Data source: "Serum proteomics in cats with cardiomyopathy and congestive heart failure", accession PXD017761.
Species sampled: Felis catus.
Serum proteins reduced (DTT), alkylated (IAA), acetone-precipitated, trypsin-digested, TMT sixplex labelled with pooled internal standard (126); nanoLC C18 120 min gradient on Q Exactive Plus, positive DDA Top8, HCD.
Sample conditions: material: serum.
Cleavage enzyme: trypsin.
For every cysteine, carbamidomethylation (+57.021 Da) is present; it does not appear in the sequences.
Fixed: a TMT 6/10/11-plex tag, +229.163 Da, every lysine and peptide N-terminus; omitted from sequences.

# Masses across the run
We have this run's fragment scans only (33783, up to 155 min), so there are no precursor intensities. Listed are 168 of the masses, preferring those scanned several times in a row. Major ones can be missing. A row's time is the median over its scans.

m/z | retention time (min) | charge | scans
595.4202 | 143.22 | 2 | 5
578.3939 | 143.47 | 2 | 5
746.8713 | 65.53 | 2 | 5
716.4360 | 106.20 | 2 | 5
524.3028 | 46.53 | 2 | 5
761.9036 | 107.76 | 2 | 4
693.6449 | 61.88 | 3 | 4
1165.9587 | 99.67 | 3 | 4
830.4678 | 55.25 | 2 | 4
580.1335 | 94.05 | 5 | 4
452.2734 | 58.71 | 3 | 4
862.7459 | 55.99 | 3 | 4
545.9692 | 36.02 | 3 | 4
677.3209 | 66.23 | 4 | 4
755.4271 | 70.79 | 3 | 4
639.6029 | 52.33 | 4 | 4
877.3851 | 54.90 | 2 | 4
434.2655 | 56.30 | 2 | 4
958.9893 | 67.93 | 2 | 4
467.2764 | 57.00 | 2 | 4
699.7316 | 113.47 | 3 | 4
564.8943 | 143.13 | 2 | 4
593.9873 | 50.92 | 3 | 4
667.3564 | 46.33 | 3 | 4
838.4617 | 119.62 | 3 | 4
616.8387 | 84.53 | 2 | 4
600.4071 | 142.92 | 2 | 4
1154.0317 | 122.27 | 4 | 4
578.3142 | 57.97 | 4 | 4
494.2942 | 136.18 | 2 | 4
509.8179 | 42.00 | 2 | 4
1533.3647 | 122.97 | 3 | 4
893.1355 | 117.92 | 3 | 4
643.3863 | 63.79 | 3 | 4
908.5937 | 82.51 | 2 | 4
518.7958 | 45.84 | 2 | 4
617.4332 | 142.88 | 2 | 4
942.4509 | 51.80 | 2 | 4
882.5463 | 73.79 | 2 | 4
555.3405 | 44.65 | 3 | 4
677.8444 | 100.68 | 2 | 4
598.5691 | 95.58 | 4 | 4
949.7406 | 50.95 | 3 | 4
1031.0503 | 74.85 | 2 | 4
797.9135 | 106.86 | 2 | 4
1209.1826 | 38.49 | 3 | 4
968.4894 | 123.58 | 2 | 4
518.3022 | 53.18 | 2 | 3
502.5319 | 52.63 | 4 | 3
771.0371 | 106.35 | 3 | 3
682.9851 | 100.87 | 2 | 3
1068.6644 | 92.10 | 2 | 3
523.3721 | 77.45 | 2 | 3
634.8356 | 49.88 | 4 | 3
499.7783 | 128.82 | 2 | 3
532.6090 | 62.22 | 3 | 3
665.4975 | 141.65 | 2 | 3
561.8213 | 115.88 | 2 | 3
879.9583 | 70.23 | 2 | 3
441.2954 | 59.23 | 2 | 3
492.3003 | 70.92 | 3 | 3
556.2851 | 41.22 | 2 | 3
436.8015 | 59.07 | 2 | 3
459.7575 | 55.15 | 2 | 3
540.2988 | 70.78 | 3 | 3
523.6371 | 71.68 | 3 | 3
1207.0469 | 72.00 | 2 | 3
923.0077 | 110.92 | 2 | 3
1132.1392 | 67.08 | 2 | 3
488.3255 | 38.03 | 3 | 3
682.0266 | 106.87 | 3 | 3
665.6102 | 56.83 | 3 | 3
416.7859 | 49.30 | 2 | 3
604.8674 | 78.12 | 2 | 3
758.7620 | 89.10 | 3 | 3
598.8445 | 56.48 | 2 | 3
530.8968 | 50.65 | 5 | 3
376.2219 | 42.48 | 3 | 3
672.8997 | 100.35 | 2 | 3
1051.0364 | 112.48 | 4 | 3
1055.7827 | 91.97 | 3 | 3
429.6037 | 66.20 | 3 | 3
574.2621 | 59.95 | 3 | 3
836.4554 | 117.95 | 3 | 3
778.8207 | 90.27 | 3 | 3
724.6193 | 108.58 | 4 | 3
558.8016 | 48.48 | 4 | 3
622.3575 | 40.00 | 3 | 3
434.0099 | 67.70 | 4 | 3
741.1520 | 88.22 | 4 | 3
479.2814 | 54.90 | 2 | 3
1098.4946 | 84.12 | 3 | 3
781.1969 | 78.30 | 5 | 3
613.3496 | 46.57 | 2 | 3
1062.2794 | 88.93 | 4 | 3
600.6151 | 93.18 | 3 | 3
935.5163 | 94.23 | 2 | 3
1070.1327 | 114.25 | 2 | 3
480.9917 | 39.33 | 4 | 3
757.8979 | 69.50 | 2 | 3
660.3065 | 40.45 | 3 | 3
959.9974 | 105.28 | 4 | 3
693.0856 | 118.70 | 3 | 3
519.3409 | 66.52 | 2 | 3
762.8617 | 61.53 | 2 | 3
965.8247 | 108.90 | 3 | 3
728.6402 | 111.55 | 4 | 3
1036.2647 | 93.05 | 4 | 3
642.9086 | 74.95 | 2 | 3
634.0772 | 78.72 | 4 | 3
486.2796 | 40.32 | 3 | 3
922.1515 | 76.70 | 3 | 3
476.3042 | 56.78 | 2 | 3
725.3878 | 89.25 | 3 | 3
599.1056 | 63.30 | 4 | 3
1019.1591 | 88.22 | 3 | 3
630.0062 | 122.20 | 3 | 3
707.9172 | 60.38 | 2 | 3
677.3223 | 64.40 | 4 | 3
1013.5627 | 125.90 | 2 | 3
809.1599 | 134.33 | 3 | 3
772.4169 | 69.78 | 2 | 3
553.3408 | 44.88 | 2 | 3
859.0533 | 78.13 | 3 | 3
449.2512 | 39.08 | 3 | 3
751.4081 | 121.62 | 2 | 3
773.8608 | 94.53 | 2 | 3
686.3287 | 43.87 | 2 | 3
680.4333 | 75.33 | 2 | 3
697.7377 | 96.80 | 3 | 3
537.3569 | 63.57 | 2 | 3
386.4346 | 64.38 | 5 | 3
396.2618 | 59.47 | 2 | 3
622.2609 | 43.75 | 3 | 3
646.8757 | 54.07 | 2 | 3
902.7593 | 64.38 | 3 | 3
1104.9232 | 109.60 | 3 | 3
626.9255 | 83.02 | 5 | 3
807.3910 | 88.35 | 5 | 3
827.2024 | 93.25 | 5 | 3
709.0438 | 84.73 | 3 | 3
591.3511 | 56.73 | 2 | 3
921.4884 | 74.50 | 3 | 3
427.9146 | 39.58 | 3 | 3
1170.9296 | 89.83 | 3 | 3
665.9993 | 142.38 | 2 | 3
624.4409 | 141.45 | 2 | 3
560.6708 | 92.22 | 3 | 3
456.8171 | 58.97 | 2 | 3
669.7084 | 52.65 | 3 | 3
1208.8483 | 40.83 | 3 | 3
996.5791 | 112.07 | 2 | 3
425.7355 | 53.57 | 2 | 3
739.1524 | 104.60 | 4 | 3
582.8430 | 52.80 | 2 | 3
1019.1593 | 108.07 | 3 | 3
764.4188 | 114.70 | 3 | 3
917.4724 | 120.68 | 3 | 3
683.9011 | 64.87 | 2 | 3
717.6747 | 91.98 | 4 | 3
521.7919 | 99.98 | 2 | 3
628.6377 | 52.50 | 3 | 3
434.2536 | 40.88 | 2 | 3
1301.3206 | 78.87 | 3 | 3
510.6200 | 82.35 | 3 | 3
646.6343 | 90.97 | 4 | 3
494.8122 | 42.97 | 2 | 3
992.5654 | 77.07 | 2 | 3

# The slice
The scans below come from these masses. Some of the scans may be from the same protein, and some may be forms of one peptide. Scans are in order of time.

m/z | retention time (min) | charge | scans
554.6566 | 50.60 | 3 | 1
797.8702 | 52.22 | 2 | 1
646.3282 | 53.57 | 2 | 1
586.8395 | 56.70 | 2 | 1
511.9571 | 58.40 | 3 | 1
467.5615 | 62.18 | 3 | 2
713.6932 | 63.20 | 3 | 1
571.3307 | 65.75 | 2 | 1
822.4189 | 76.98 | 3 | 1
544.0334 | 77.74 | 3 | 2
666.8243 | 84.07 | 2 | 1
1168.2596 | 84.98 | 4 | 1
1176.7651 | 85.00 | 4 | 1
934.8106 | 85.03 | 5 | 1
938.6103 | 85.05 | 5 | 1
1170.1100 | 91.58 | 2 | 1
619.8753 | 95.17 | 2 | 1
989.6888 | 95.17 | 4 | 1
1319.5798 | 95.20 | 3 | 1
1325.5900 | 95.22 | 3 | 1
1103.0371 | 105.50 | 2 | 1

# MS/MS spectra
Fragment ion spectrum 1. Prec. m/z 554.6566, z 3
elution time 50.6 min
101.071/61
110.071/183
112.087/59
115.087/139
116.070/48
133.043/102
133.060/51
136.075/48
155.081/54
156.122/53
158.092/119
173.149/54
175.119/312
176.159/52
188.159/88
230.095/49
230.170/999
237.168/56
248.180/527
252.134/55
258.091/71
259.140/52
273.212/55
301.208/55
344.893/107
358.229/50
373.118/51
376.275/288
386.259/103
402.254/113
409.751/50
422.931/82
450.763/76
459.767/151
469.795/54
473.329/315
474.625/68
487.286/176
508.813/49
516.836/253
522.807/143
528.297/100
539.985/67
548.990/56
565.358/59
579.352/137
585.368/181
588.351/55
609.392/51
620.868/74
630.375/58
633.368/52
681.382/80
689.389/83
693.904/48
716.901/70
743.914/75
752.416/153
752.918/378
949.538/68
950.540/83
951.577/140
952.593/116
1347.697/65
Annotation: 101.071: imm Q; 112.087: imm R-NH3; 158.092: y1-NH3; 175.119: y1; 230.170: whole tag; 259.140: y2-NH3; 273.212: a1; 301.208: b1; 358.229: b2; 487.286: b5++; 522.807: b6++; 579.352: b7++; 588.351: y8++; 620.868: b8-H2O++; 681.382: y10++; 689.389: y6; 693.904: b9++
Plausible peptides:
* AGEKEALTQTR: confident
Source protein: Ig-like domain-containing protein (A1BG, A0ABI8APP3)

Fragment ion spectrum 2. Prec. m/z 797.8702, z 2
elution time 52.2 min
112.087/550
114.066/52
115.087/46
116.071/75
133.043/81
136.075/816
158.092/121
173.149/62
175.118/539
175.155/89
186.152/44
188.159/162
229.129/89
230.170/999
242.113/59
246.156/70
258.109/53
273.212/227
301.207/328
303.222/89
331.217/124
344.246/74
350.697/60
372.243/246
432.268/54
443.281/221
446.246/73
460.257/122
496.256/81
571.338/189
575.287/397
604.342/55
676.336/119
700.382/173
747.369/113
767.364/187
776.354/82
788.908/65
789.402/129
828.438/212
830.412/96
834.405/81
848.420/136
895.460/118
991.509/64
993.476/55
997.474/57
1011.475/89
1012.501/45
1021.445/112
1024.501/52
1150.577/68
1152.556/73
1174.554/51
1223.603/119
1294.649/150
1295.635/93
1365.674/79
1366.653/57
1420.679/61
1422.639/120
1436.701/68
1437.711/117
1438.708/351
Annotation: 112.087: imm R-NH3; 133.043: imm C(cam); 136.075: imm Y; 158.092: y1-NH3; 175.118: y1; 230.170: whole tag; 303.222: a1; 331.217: b1; 432.268: a2; 460.257: b2; 575.287: b3; 676.336: b4; 834.405: b6; 997.474: b7
Plausible peptides:
* TEDTGTYYCVR at M+1: leaning
Source protein: a variant or close relative of Ig-like domain-containing protein (A0ABI7Y1J8), if the peptide is right

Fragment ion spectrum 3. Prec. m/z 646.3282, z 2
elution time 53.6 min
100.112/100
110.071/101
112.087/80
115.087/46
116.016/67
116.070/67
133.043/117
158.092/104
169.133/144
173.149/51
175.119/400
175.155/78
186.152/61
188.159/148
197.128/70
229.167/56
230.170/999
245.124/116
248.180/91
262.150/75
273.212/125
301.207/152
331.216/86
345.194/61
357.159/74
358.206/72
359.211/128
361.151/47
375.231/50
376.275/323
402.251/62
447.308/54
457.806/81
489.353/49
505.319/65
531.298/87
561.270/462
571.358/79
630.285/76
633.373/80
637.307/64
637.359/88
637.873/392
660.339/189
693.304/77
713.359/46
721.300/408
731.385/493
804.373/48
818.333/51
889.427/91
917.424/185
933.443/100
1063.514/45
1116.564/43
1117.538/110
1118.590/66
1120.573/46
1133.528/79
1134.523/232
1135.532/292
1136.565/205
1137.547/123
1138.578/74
Annotation: 112.087: imm R-NH3; 133.043: imm C(cam); 158.092: y1-NH3; 175.119: y1; 230.170: whole tag; 245.124: y2-NH3; 262.150: y2; 331.216: a1; 357.159: internal CPV; 358.206: y3-NH3; 359.211: b1; 375.231: y3; 561.270: b3; 571.358: y5; 693.304: a4; 721.300: b4; 731.385: y6; 889.427: a6; 917.424: b6; 933.443: y8; 1117.538: b8
Plausible peptides:
* ESDCPVLSR: confident
Source protein: Histidine-rich glycoprotein (HRG, A0ABI7ZG80)

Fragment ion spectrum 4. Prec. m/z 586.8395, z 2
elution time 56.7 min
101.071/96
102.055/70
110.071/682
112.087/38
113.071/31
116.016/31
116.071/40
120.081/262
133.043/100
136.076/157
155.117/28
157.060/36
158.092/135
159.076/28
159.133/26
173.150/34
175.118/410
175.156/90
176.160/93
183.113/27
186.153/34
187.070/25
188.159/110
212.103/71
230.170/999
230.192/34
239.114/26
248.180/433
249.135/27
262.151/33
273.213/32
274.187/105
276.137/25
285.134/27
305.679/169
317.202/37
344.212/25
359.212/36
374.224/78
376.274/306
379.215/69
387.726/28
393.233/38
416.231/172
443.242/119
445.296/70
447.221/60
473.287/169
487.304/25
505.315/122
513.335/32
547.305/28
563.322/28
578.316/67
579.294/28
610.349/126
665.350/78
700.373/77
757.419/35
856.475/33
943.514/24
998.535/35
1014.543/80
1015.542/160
Annotation: 101.071: imm Q; 110.071: imm H; 112.087: imm R-NH3; 120.081: imm F; 158.092: y1-NH3; 175.118: y1; 230.170: whole tag; 305.679: b4++; 317.202: b1; 374.224: b2; 379.215: b5++; 443.242: b6++; 445.296: a3; 473.287: b3; 563.322: y4; 610.349: b4; 757.419: b5; 856.475: y7
Plausible peptides:
* SGVHFQLR: confident
Source protein: Ig-like domain-containing protein (A1BG, A0ABI8APP3)

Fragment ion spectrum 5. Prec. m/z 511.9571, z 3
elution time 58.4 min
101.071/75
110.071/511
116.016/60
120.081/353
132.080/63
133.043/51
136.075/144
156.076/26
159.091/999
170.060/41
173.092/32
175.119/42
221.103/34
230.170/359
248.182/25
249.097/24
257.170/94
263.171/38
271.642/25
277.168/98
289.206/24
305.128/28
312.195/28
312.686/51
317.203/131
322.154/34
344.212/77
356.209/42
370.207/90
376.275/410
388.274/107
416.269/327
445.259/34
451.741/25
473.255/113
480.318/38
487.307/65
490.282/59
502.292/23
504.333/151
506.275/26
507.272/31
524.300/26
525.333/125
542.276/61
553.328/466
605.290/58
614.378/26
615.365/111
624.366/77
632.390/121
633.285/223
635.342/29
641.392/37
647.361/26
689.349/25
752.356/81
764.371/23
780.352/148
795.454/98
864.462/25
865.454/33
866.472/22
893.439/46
Annotation: 101.071: imm Q; 110.071: imm H; 136.075: imm Y; 159.091: imm W; 230.170: whole tag; 277.168: b3++; 289.206: a1; 317.203: b1; 370.207: b4++; 376.275: y1; 388.274: a2; 416.269: b2; 451.741: b5++; 487.307: y2-NH3; 504.333: y2; 525.333: a3; 553.328: b3; 614.378: y3-H2O; 615.365: y3-NH3; 632.390: y3; 795.454: y4
Plausible peptides:
* SVHWYQQK: confident
Source protein: Ig lambda variable (A0A291NH80)

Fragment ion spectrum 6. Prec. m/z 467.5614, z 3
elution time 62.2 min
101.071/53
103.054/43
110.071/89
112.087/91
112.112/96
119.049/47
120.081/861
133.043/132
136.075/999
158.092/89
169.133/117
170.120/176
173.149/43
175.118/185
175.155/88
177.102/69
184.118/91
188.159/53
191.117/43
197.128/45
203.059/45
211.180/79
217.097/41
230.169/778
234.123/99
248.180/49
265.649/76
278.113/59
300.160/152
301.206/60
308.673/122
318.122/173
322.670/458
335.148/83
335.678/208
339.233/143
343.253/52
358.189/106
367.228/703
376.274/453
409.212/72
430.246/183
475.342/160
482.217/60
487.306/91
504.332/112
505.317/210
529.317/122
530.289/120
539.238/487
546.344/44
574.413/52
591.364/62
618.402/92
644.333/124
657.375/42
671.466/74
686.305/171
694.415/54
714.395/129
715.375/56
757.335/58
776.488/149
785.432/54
Annotation: 110.071: imm H; 112.087: imm R-NH3; 120.081: imm F; 133.043: imm C(cam); 136.075: imm Y; 158.092: y1-NH3; 175.118: y1; 184.118: b1++; 230.169: whole tag; 265.649: b2++; 278.113: internal YN; 318.122: y2-NH3; 322.670: b3++; 335.148: y2; 339.233: a1; 358.189: b4++; 367.228: b1; 482.217: y3; 530.289: b2; 539.238: y4; 644.333: b3; 686.305: y5; 715.375: b4
Plausible peptides:
* HYNAFGFCR: confident
Source protein: Histidine-rich glycoprotein (HRG, A0ABI7ZG80)

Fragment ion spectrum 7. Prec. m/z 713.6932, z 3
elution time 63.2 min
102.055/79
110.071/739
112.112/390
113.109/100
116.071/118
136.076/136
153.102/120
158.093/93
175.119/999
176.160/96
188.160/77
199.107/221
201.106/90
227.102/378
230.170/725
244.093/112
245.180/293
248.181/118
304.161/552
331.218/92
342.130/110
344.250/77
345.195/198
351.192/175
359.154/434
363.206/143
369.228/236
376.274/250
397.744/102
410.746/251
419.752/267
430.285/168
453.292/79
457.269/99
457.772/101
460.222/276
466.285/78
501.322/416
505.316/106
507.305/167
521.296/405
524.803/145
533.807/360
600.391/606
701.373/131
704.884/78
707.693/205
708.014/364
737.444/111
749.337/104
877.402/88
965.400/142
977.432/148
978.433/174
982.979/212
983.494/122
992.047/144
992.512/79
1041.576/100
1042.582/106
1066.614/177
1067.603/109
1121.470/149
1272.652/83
Annotation: none
Plausible peptides: not identified

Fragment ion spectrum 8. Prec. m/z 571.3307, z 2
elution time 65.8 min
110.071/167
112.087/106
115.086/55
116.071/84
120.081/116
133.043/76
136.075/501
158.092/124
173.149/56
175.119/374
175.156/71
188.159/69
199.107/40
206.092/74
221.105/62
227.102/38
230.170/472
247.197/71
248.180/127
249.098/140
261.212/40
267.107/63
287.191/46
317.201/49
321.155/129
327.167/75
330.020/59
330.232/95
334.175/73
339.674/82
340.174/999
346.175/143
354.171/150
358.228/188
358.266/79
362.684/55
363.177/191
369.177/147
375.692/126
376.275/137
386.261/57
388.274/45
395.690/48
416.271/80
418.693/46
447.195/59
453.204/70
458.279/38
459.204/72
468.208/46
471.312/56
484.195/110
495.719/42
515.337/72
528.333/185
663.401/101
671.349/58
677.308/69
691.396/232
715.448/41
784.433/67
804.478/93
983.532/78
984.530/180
Annotation: 112.087: imm R-NH3; 136.075: imm Y; 158.092: y1-NH3; 175.119: y1; 230.170: whole tag; 321.155: y2-NH3; 330.232: a1; 334.175: internal IGY; 358.228: b1; 471.312: b2; 528.333: b3; 663.401: a4; 671.349: y5; 691.396: b4; 784.433: y6; 804.478: b5
Plausible peptides:
* QIGYIYR: confident
Source protein: Histidine-rich glycoprotein (HRG, A0ABI7ZG80)

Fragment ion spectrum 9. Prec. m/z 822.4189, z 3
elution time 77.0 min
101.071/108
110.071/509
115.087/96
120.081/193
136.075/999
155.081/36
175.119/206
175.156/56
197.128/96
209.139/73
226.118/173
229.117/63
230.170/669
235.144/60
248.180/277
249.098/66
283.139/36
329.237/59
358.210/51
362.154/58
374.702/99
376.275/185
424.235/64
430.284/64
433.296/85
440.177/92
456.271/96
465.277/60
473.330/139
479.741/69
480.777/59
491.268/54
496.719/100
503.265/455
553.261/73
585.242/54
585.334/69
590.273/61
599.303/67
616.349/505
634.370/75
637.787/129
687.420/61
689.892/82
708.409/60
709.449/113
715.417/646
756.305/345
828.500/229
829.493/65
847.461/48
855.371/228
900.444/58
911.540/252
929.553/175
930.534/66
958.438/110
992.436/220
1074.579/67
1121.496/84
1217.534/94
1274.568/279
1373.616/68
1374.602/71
Annotation: 101.071: imm Q; 110.071: imm H; 136.075: imm Y; 155.081: internal GP; 175.119: y1; 226.118: internal PQ; 229.117: internal DL; 230.170: whole tag; 283.139: internal GPQ; 496.719: y8++; 503.265: b3; 585.242: y4; 616.349: b4; 637.787: y11++; 687.420: a5; 715.417: b5; 756.305: y6; 828.500: b6; 855.371: y7; 911.540: b7-H2O; 929.553: b7; 992.436: y8; 1217.534: y10; 1274.568: y11
Plausible peptides:
* SADLVLTYVGPQHVGNYSCR: confident
Source protein: Ig-like domain-containing protein (A1BG, A0ABI8APP3)

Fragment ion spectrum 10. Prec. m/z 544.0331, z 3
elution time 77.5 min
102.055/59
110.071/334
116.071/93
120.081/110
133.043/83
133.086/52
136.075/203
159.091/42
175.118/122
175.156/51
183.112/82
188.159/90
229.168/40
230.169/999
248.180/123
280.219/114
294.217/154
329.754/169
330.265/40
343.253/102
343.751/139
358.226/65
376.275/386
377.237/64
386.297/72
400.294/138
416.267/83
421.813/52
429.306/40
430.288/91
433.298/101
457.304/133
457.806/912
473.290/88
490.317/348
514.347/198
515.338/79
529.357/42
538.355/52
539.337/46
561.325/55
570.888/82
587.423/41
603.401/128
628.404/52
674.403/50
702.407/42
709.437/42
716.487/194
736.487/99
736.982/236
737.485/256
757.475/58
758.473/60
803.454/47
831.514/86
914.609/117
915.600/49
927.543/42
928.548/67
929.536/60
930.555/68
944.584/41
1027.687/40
Annotation: 230.169: whole tag; 294.217: b1++; 343.751: b2++; 376.275: y1; 400.294: b3++; 457.806: b4++; 473.290: y2-NH3; 490.317: y2; 514.347: b5++; 538.355: precursor-NH3+++; 570.888: b6++; 587.423: b1; 603.401: y3; 716.487: y4; 831.514: y5; 914.609: b4; 944.584: y6; 1027.687: b5
Plausible peptides:
* KVLDLINK: confident
Source protein: Histidine-rich glycoprotein (HRG, A0ABI7ZG80)

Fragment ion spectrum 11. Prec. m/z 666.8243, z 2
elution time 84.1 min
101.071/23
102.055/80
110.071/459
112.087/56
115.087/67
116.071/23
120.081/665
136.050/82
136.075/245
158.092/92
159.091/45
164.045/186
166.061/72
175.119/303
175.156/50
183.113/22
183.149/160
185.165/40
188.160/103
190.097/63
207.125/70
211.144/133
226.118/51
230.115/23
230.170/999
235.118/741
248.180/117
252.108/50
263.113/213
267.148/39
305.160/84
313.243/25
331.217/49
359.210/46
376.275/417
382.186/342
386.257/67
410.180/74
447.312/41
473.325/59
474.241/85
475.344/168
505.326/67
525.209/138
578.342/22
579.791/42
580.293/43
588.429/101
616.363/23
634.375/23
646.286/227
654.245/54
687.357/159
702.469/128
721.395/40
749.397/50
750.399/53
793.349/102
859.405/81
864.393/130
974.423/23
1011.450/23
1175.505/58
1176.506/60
Annotation: 102.055: imm E; 112.087: imm R-NH3; 120.081: imm F; 158.092: y1-NH3; 175.119: y1; 230.170: whole tag; 305.160: y2-NH3; 331.217: a1; 359.210: b1; 474.241: b2; 646.286: b4; 687.357: y5; 793.349: b5; 859.405: y7; 864.393: b6; 974.423: y8; 1011.450: b7
Plausible peptides:
* EN(deam)GDFAFFR: confident
Source protein: Histidine-rich glycoprotein (HRG, A0ABI7ZG80)

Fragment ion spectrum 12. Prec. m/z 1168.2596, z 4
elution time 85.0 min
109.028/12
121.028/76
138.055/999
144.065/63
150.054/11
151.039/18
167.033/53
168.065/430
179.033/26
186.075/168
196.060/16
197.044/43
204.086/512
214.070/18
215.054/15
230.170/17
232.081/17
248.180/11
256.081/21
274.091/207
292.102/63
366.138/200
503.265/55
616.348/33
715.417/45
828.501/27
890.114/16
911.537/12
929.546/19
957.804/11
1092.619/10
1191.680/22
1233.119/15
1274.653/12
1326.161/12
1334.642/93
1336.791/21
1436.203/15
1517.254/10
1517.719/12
Annotation: 138.055: oxonium HexNAc fragment; 144.065: oxonium HexNAc fragment; 168.065: oxonium HexNAc-2H2O; 186.075: oxonium HexNAc-H2O; 204.086: oxonium HexNAc; 230.170: whole tag; 274.091: oxonium NeuAc-H2O; 292.102: oxonium NeuAc; 366.138: oxonium HexHexNAc; 503.265: b3; 616.348: b4; 715.417: b5; 828.501: b6; 890.114: Y1+++; 911.537: b7-H2O; 929.546: b7; 957.804: Y2+++; 1092.619: b8; 1191.680: b9; 1233.119: Y0++; 1436.203: Y2++
Plausible peptides:
* SADLVLTYVGPQHVGN(HexNAc4Hex5NeuAc2)YSCR: fairly confident
Source protein: Ig-like domain-containing protein (A1BG, A0ABI8APP3)

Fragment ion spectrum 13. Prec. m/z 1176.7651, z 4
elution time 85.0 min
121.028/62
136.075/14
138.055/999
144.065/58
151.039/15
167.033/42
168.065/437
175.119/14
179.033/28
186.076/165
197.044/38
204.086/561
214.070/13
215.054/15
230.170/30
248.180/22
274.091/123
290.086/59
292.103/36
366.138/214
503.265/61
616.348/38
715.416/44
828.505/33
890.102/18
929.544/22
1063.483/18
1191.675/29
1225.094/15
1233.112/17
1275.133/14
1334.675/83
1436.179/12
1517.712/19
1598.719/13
Annotation: 136.075: imm Y; 138.055: oxonium HexNAc fragment; 144.065: oxonium HexNAc fragment; 168.065: oxonium HexNAc-2H2O; 175.119: y1; 186.076: oxonium HexNAc-H2O; 204.086: oxonium HexNAc; 230.170: whole tag; 274.091: oxonium NeuAc-H2O; 292.103: oxonium NeuAc; 366.138: oxonium HexHexNAc; 503.265: b3; 616.348: b4; 715.416: b5; 828.505: b6; 890.102: Y1+++; 929.544: b7; 1191.675: b9; 1233.112: Y0++; 1334.675: Y1++; 1436.179: Y2++
Plausible peptides:
* SADLVLTYVGPQHVGN(HexNAc4Hex7NeuAc1)YSCR at M+1: fairly confident
Source protein: Ig-like domain-containing protein (A1BG, A0ABI8APP3)

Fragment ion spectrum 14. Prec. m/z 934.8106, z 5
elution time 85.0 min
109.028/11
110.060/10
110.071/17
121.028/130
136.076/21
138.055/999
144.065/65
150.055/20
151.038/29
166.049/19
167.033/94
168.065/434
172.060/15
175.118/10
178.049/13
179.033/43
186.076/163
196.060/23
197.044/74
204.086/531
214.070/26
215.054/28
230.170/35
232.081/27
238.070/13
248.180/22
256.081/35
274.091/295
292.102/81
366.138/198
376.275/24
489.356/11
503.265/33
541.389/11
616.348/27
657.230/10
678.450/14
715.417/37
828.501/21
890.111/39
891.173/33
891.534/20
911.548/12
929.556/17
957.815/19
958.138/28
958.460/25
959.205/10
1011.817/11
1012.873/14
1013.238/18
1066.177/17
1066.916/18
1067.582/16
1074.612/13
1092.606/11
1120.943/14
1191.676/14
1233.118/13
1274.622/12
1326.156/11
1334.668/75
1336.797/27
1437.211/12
Annotation: 110.071: imm H; 136.076: imm Y; 138.055: oxonium HexNAc fragment; 144.065: oxonium HexNAc fragment; 168.065: oxonium HexNAc-2H2O; 175.118: y1; 186.076: oxonium HexNAc-H2O; 204.086: oxonium HexNAc; 230.170: whole tag; 274.091: oxonium NeuAc-H2O; 292.102: oxonium NeuAc; 366.138: oxonium HexHexNAc; 503.265: b3; 616.348: b4; 657.230: oxonium HexHexNAcNeuAc; 715.417: b5; 828.501: b6; 890.111: Y1+++; 929.556: b7; 1011.817: Y3+++; 1092.606: b8; 1191.676: b9; 1233.118: Y0++; 1334.668: Y1++
Plausible peptides:
* SADLVLTYVGPQHVGN(HexNAc4Hex5NeuAc2)YSCR: fairly confident
Source protein: Ig-like domain-containing protein (A1BG, A0ABI8APP3)

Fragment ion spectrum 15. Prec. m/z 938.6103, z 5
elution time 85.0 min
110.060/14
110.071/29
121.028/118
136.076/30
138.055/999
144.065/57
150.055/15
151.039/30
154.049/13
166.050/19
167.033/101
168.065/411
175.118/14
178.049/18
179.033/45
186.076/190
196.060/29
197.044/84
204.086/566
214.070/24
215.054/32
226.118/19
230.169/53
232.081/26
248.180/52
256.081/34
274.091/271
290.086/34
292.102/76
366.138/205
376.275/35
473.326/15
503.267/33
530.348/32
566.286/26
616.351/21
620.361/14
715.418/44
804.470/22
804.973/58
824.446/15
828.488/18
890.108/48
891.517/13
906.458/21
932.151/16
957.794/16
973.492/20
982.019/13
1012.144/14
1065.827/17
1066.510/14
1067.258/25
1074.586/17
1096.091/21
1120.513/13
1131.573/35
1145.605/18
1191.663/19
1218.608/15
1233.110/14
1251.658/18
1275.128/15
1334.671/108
Annotation: 110.071: imm H; 136.076: imm Y; 138.055: oxonium HexNAc fragment; 144.065: oxonium HexNAc fragment; 168.065: oxonium HexNAc-2H2O; 175.118: y1; 186.076: oxonium HexNAc-H2O; 204.086: oxonium HexNAc; 226.118: internal PQ; 230.169: whole tag; 366.138: oxonium HexHexNAc; 503.267: b3; 616.351: b4; 715.418: b5; 890.108: Y1+++; 957.794: Y2+++; 973.492: y17-NH3++; 1065.827: Y4+++; 1066.510: y19-NH3++; 1074.586: b8-H2O; 1191.663: b9; 1233.110: Y0++; 1334.671: Y1++
Plausible peptides:
* SADLVLTYVGPQHVGNYSCR with an N-glycan of about 2223 Da, composition not settled, taking the precursor as the M+1 isotope peak: fairly confident
Source protein: Ig-like domain-containing protein (A1BG, A0ABI8APP3)

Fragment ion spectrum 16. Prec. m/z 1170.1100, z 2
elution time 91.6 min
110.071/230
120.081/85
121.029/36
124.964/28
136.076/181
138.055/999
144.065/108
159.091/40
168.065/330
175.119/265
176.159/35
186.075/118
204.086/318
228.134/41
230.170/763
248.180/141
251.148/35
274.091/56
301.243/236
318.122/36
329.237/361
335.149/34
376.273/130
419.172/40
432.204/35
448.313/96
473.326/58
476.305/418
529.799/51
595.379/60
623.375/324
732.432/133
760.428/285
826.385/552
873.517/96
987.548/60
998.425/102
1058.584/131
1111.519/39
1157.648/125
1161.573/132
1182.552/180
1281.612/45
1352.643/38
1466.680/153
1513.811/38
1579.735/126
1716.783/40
Annotation: 110.071: imm H; 120.081: imm F; 136.076: imm Y; 175.119: y1; 228.134: internal LN; 230.170: whole tag; 251.148: internal HL; 301.243: a1; 318.122: y2-NH3; 329.237: b1; 335.149: y2; 419.172: y3-NH3; 448.313: a2; 476.305: b2; 595.379: a3; 623.375: b3; 732.432: a4; 760.428: b4; 826.385: y7; 873.517: b5; 987.548: b6; 998.425: y9; 1058.584: b7; 1111.519: y10; 1157.648: b8; 1161.573: precursor-NH3++; 1182.552: y11; 1281.612: y12; 1352.643: y13; 1466.680: y14; 1513.811: b12
Plausible peptides:
* VFFHLNAVALGDGGLYTCR: confident
Source protein: Ig-like domain-containing protein (A1BG, A0ABI8APP3)

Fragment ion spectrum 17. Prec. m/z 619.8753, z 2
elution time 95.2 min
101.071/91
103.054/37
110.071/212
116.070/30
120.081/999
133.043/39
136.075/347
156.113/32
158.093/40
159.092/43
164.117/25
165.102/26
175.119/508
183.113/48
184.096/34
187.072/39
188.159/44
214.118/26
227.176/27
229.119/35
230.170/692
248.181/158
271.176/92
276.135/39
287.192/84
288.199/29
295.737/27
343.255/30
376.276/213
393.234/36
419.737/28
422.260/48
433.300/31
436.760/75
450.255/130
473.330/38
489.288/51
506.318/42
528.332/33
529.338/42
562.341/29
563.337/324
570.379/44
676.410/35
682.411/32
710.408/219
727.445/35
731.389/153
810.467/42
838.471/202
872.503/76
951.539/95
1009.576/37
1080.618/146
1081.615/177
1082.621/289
Annotation: 101.071: imm Q; 120.081: imm F; 136.075: imm Y; 158.093: y1-NH3; 175.119: y1; 227.176: internal LL; 230.170: whole tag; 271.176: y2-NH3; 276.135: internal FQ; 287.192: b1; 288.199: y2; 422.260: a2; 450.255: b2; 529.338: y4; 563.337: b3; 676.410: y5; 682.411: a4; 710.408: b4; 810.467: a5; 838.471: b5; 951.539: b6
Plausible peptides:
* GYLFQLLR: confident
Source protein: Histidine-rich glycoprotein (HRG, A0ABI7ZG80)

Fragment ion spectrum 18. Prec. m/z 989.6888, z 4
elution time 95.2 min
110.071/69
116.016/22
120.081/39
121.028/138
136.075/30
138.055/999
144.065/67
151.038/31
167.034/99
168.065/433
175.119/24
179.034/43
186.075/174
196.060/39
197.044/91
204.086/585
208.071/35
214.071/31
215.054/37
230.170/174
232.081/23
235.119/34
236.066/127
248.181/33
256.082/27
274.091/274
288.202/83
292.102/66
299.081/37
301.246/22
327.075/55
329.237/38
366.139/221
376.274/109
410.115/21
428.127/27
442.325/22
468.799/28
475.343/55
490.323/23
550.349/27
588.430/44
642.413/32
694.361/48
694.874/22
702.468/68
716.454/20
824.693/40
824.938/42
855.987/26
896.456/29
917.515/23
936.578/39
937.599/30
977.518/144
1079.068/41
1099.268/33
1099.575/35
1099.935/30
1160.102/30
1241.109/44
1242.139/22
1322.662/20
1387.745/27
Annotation: 136.075: imm Y; 138.055: oxonium HexNAc fragment; 144.065: oxonium HexNAc fragment; 168.065: oxonium HexNAc-2H2O; 175.119: y1; 186.075: oxonium HexNAc-H2O; 204.086: oxonium HexNAc; 230.170: whole tag; 274.091: oxonium NeuAc-H2O; 288.202: y2; 292.102: oxonium NeuAc; 301.246: a1; 329.237: b1; 366.139: oxonium HexHexNAc; 442.325: b2; 977.518: Y1++; 1079.068: Y2++; 1160.102: Y3++; 1241.109: Y4++
Plausible peptides:
* VIATYLN(HexNAc4Hex5NeuAc2)ESQDLR: fairly confident
Source protein: Histidine-rich glycoprotein (HRG, A0ABI7ZG80)

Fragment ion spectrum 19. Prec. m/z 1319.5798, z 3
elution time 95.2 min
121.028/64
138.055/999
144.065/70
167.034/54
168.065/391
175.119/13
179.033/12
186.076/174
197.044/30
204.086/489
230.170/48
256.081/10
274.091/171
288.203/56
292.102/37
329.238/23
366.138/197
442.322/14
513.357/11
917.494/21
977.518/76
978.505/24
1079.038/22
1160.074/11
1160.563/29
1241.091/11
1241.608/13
Annotation: 138.055: oxonium HexNAc fragment; 144.065: oxonium HexNAc fragment; 168.065: oxonium HexNAc-2H2O; 175.119: y1; 186.076: oxonium HexNAc-H2O; 204.086: oxonium HexNAc; 230.170: whole tag; 274.091: oxonium NeuAc-H2O; 288.203: y2; 292.102: oxonium NeuAc; 329.238: b1; 366.138: oxonium HexHexNAc; 442.322: b2; 513.357: b3; 977.518: Y1++; 1160.074: Y3++
Plausible peptides:
* VIATYLN(HexNAc4Hex5NeuAc2)ESQDLR at M+1: fairly confident
Source protein: Histidine-rich glycoprotein (HRG, A0ABI7ZG80)

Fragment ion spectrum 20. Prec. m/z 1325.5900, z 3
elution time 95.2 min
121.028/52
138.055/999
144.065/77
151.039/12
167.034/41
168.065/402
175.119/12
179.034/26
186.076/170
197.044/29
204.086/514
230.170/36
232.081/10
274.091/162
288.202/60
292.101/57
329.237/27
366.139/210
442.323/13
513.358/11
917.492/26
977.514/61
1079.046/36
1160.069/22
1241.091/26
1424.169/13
Annotation: 138.055: oxonium HexNAc fragment; 144.065: oxonium HexNAc fragment; 168.065: oxonium HexNAc-2H2O; 175.119: y1; 186.076: oxonium HexNAc-H2O; 204.086: oxonium HexNAc; 230.170: whole tag; 288.202: y2; 329.237: b1; 366.139: oxonium HexHexNAc; 442.323: b2; 513.358: b3; 977.514: Y1++; 1079.046: Y2++; 1160.069: Y3++
Plausible peptides:
* VIATYLNESQDLR plus an N-glycan near 2223 Da; its composition is open, taking the precursor as the M+1 isotope peak: fairly confident
Source protein: Histidine-rich glycoprotein (HRG, A0ABI7ZG80)

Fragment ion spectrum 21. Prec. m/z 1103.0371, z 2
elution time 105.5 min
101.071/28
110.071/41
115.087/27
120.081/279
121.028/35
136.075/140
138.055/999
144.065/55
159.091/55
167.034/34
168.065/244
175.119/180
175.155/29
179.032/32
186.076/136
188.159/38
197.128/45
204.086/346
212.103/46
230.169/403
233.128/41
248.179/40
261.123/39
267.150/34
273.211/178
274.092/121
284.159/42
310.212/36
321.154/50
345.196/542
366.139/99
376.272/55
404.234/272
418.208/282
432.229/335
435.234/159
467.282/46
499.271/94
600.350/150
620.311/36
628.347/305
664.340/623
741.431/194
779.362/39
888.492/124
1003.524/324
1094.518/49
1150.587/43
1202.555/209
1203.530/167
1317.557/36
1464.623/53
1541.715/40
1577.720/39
Annotation: 101.071: imm Q; 120.081: imm F; 136.075: imm Y; 175.119: y1; 197.128: internal PV; 230.169: whole tag; 233.128: internal PY-CO; 261.123: internal PY; 284.159: internal SPV; 310.212: internal PVL; 321.154: y2-NH3; 345.196: b1; 404.234: a2; 418.208: y3-NH3; 432.229: b2; 435.234: y3; 600.350: a4; 628.347: b4; 664.340: y5; 741.431: b5; 779.362: y6; 888.492: b6; 1003.524: b7; 1094.518: precursor-NH3++; 1150.587: b8; 1202.555: y9; 1317.557: y10; 1464.623: y11; 1541.715: b11; 1577.720: y12
Plausible peptides:
* DSPVLFDFFEDTQPYR: confident
Source protein: Histidine-rich glycoprotein (HRG, A0ABI7ZG80)

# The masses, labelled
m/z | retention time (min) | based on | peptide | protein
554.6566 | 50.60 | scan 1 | AGEKEALTQTR | A1BG
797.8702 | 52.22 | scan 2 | TEDTGTYYCVR at M+1 (uncertain) | a variant or close relative of Ig-like domain-containing protein (A0ABI7Y1J8), if the peptide is right
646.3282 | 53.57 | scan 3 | ESDCPVLSR | HRG
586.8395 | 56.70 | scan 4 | SGVHFQLR | A1BG
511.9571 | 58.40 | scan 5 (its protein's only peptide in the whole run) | SVHWYQQK | Ig lambda variable (A0A291NH80) (rests on one peptide)
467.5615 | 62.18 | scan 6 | HYNAFGFCR | HRG
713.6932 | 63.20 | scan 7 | not assigned | -
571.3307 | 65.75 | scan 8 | QIGYIYR | HRG
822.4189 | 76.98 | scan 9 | SADLVLTYVGPQHVGNYSCR | A1BG
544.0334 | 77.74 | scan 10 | KVLDLINK | HRG
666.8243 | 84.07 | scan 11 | EN(deam)GDFAFFR | HRG
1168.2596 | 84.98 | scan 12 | SADLVLTYVGPQHVGN(HexNAc4Hex5NeuAc2)YSCR | A1BG
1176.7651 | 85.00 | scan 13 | SADLVLTYVGPQHVGN(HexNAc4Hex7NeuAc1)YSCR at M+1 | A1BG
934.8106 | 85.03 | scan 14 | SADLVLTYVGPQHVGN(HexNAc4Hex5NeuAc2)YSCR | A1BG
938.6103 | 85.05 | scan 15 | SADLVLTYVGPQHVGNYSCR carrying about 2223 Da of N-glycan of unsettled composition, taking the precursor as the M+1 isotope peak | A1BG
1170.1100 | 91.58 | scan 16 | VFFHLNAVALGDGGLYTCR | A1BG
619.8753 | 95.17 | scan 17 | GYLFQLLR | HRG
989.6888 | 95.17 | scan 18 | VIATYLN(HexNAc4Hex5NeuAc2)ESQDLR | HRG
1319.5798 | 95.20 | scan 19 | VIATYLN(HexNAc4Hex5NeuAc2)ESQDLR at M+1 | HRG
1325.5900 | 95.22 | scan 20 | VIATYLNESQDLR plus an N-glycan near 2223 Da; its composition is open, taking the precursor as the M+1 isotope peak | HRG
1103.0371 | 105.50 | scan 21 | DSPVLFDFFEDTQPYR | HRG

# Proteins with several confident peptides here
- Scans 1, 4, 9, 12, 13, 14, 15 and 16: 4 peptides of Ig-like domain-containing protein (A1BG, A0ABI8APP3). These scans cover residues 241-248, 266-284, 445-455 and 460-479 of its 503 residues.
- Scans 3, 6, 8, 10, 11, 17, 18, 19, 20 and 21: 8 peptides of Histidine-rich glycoprotein (HRG, A0ABI7ZG80). These scans cover residues 50-57, 62-69, 92-100, 124-136, 156-171, 184-192, 228-236 and 489-495 of its 571 residues.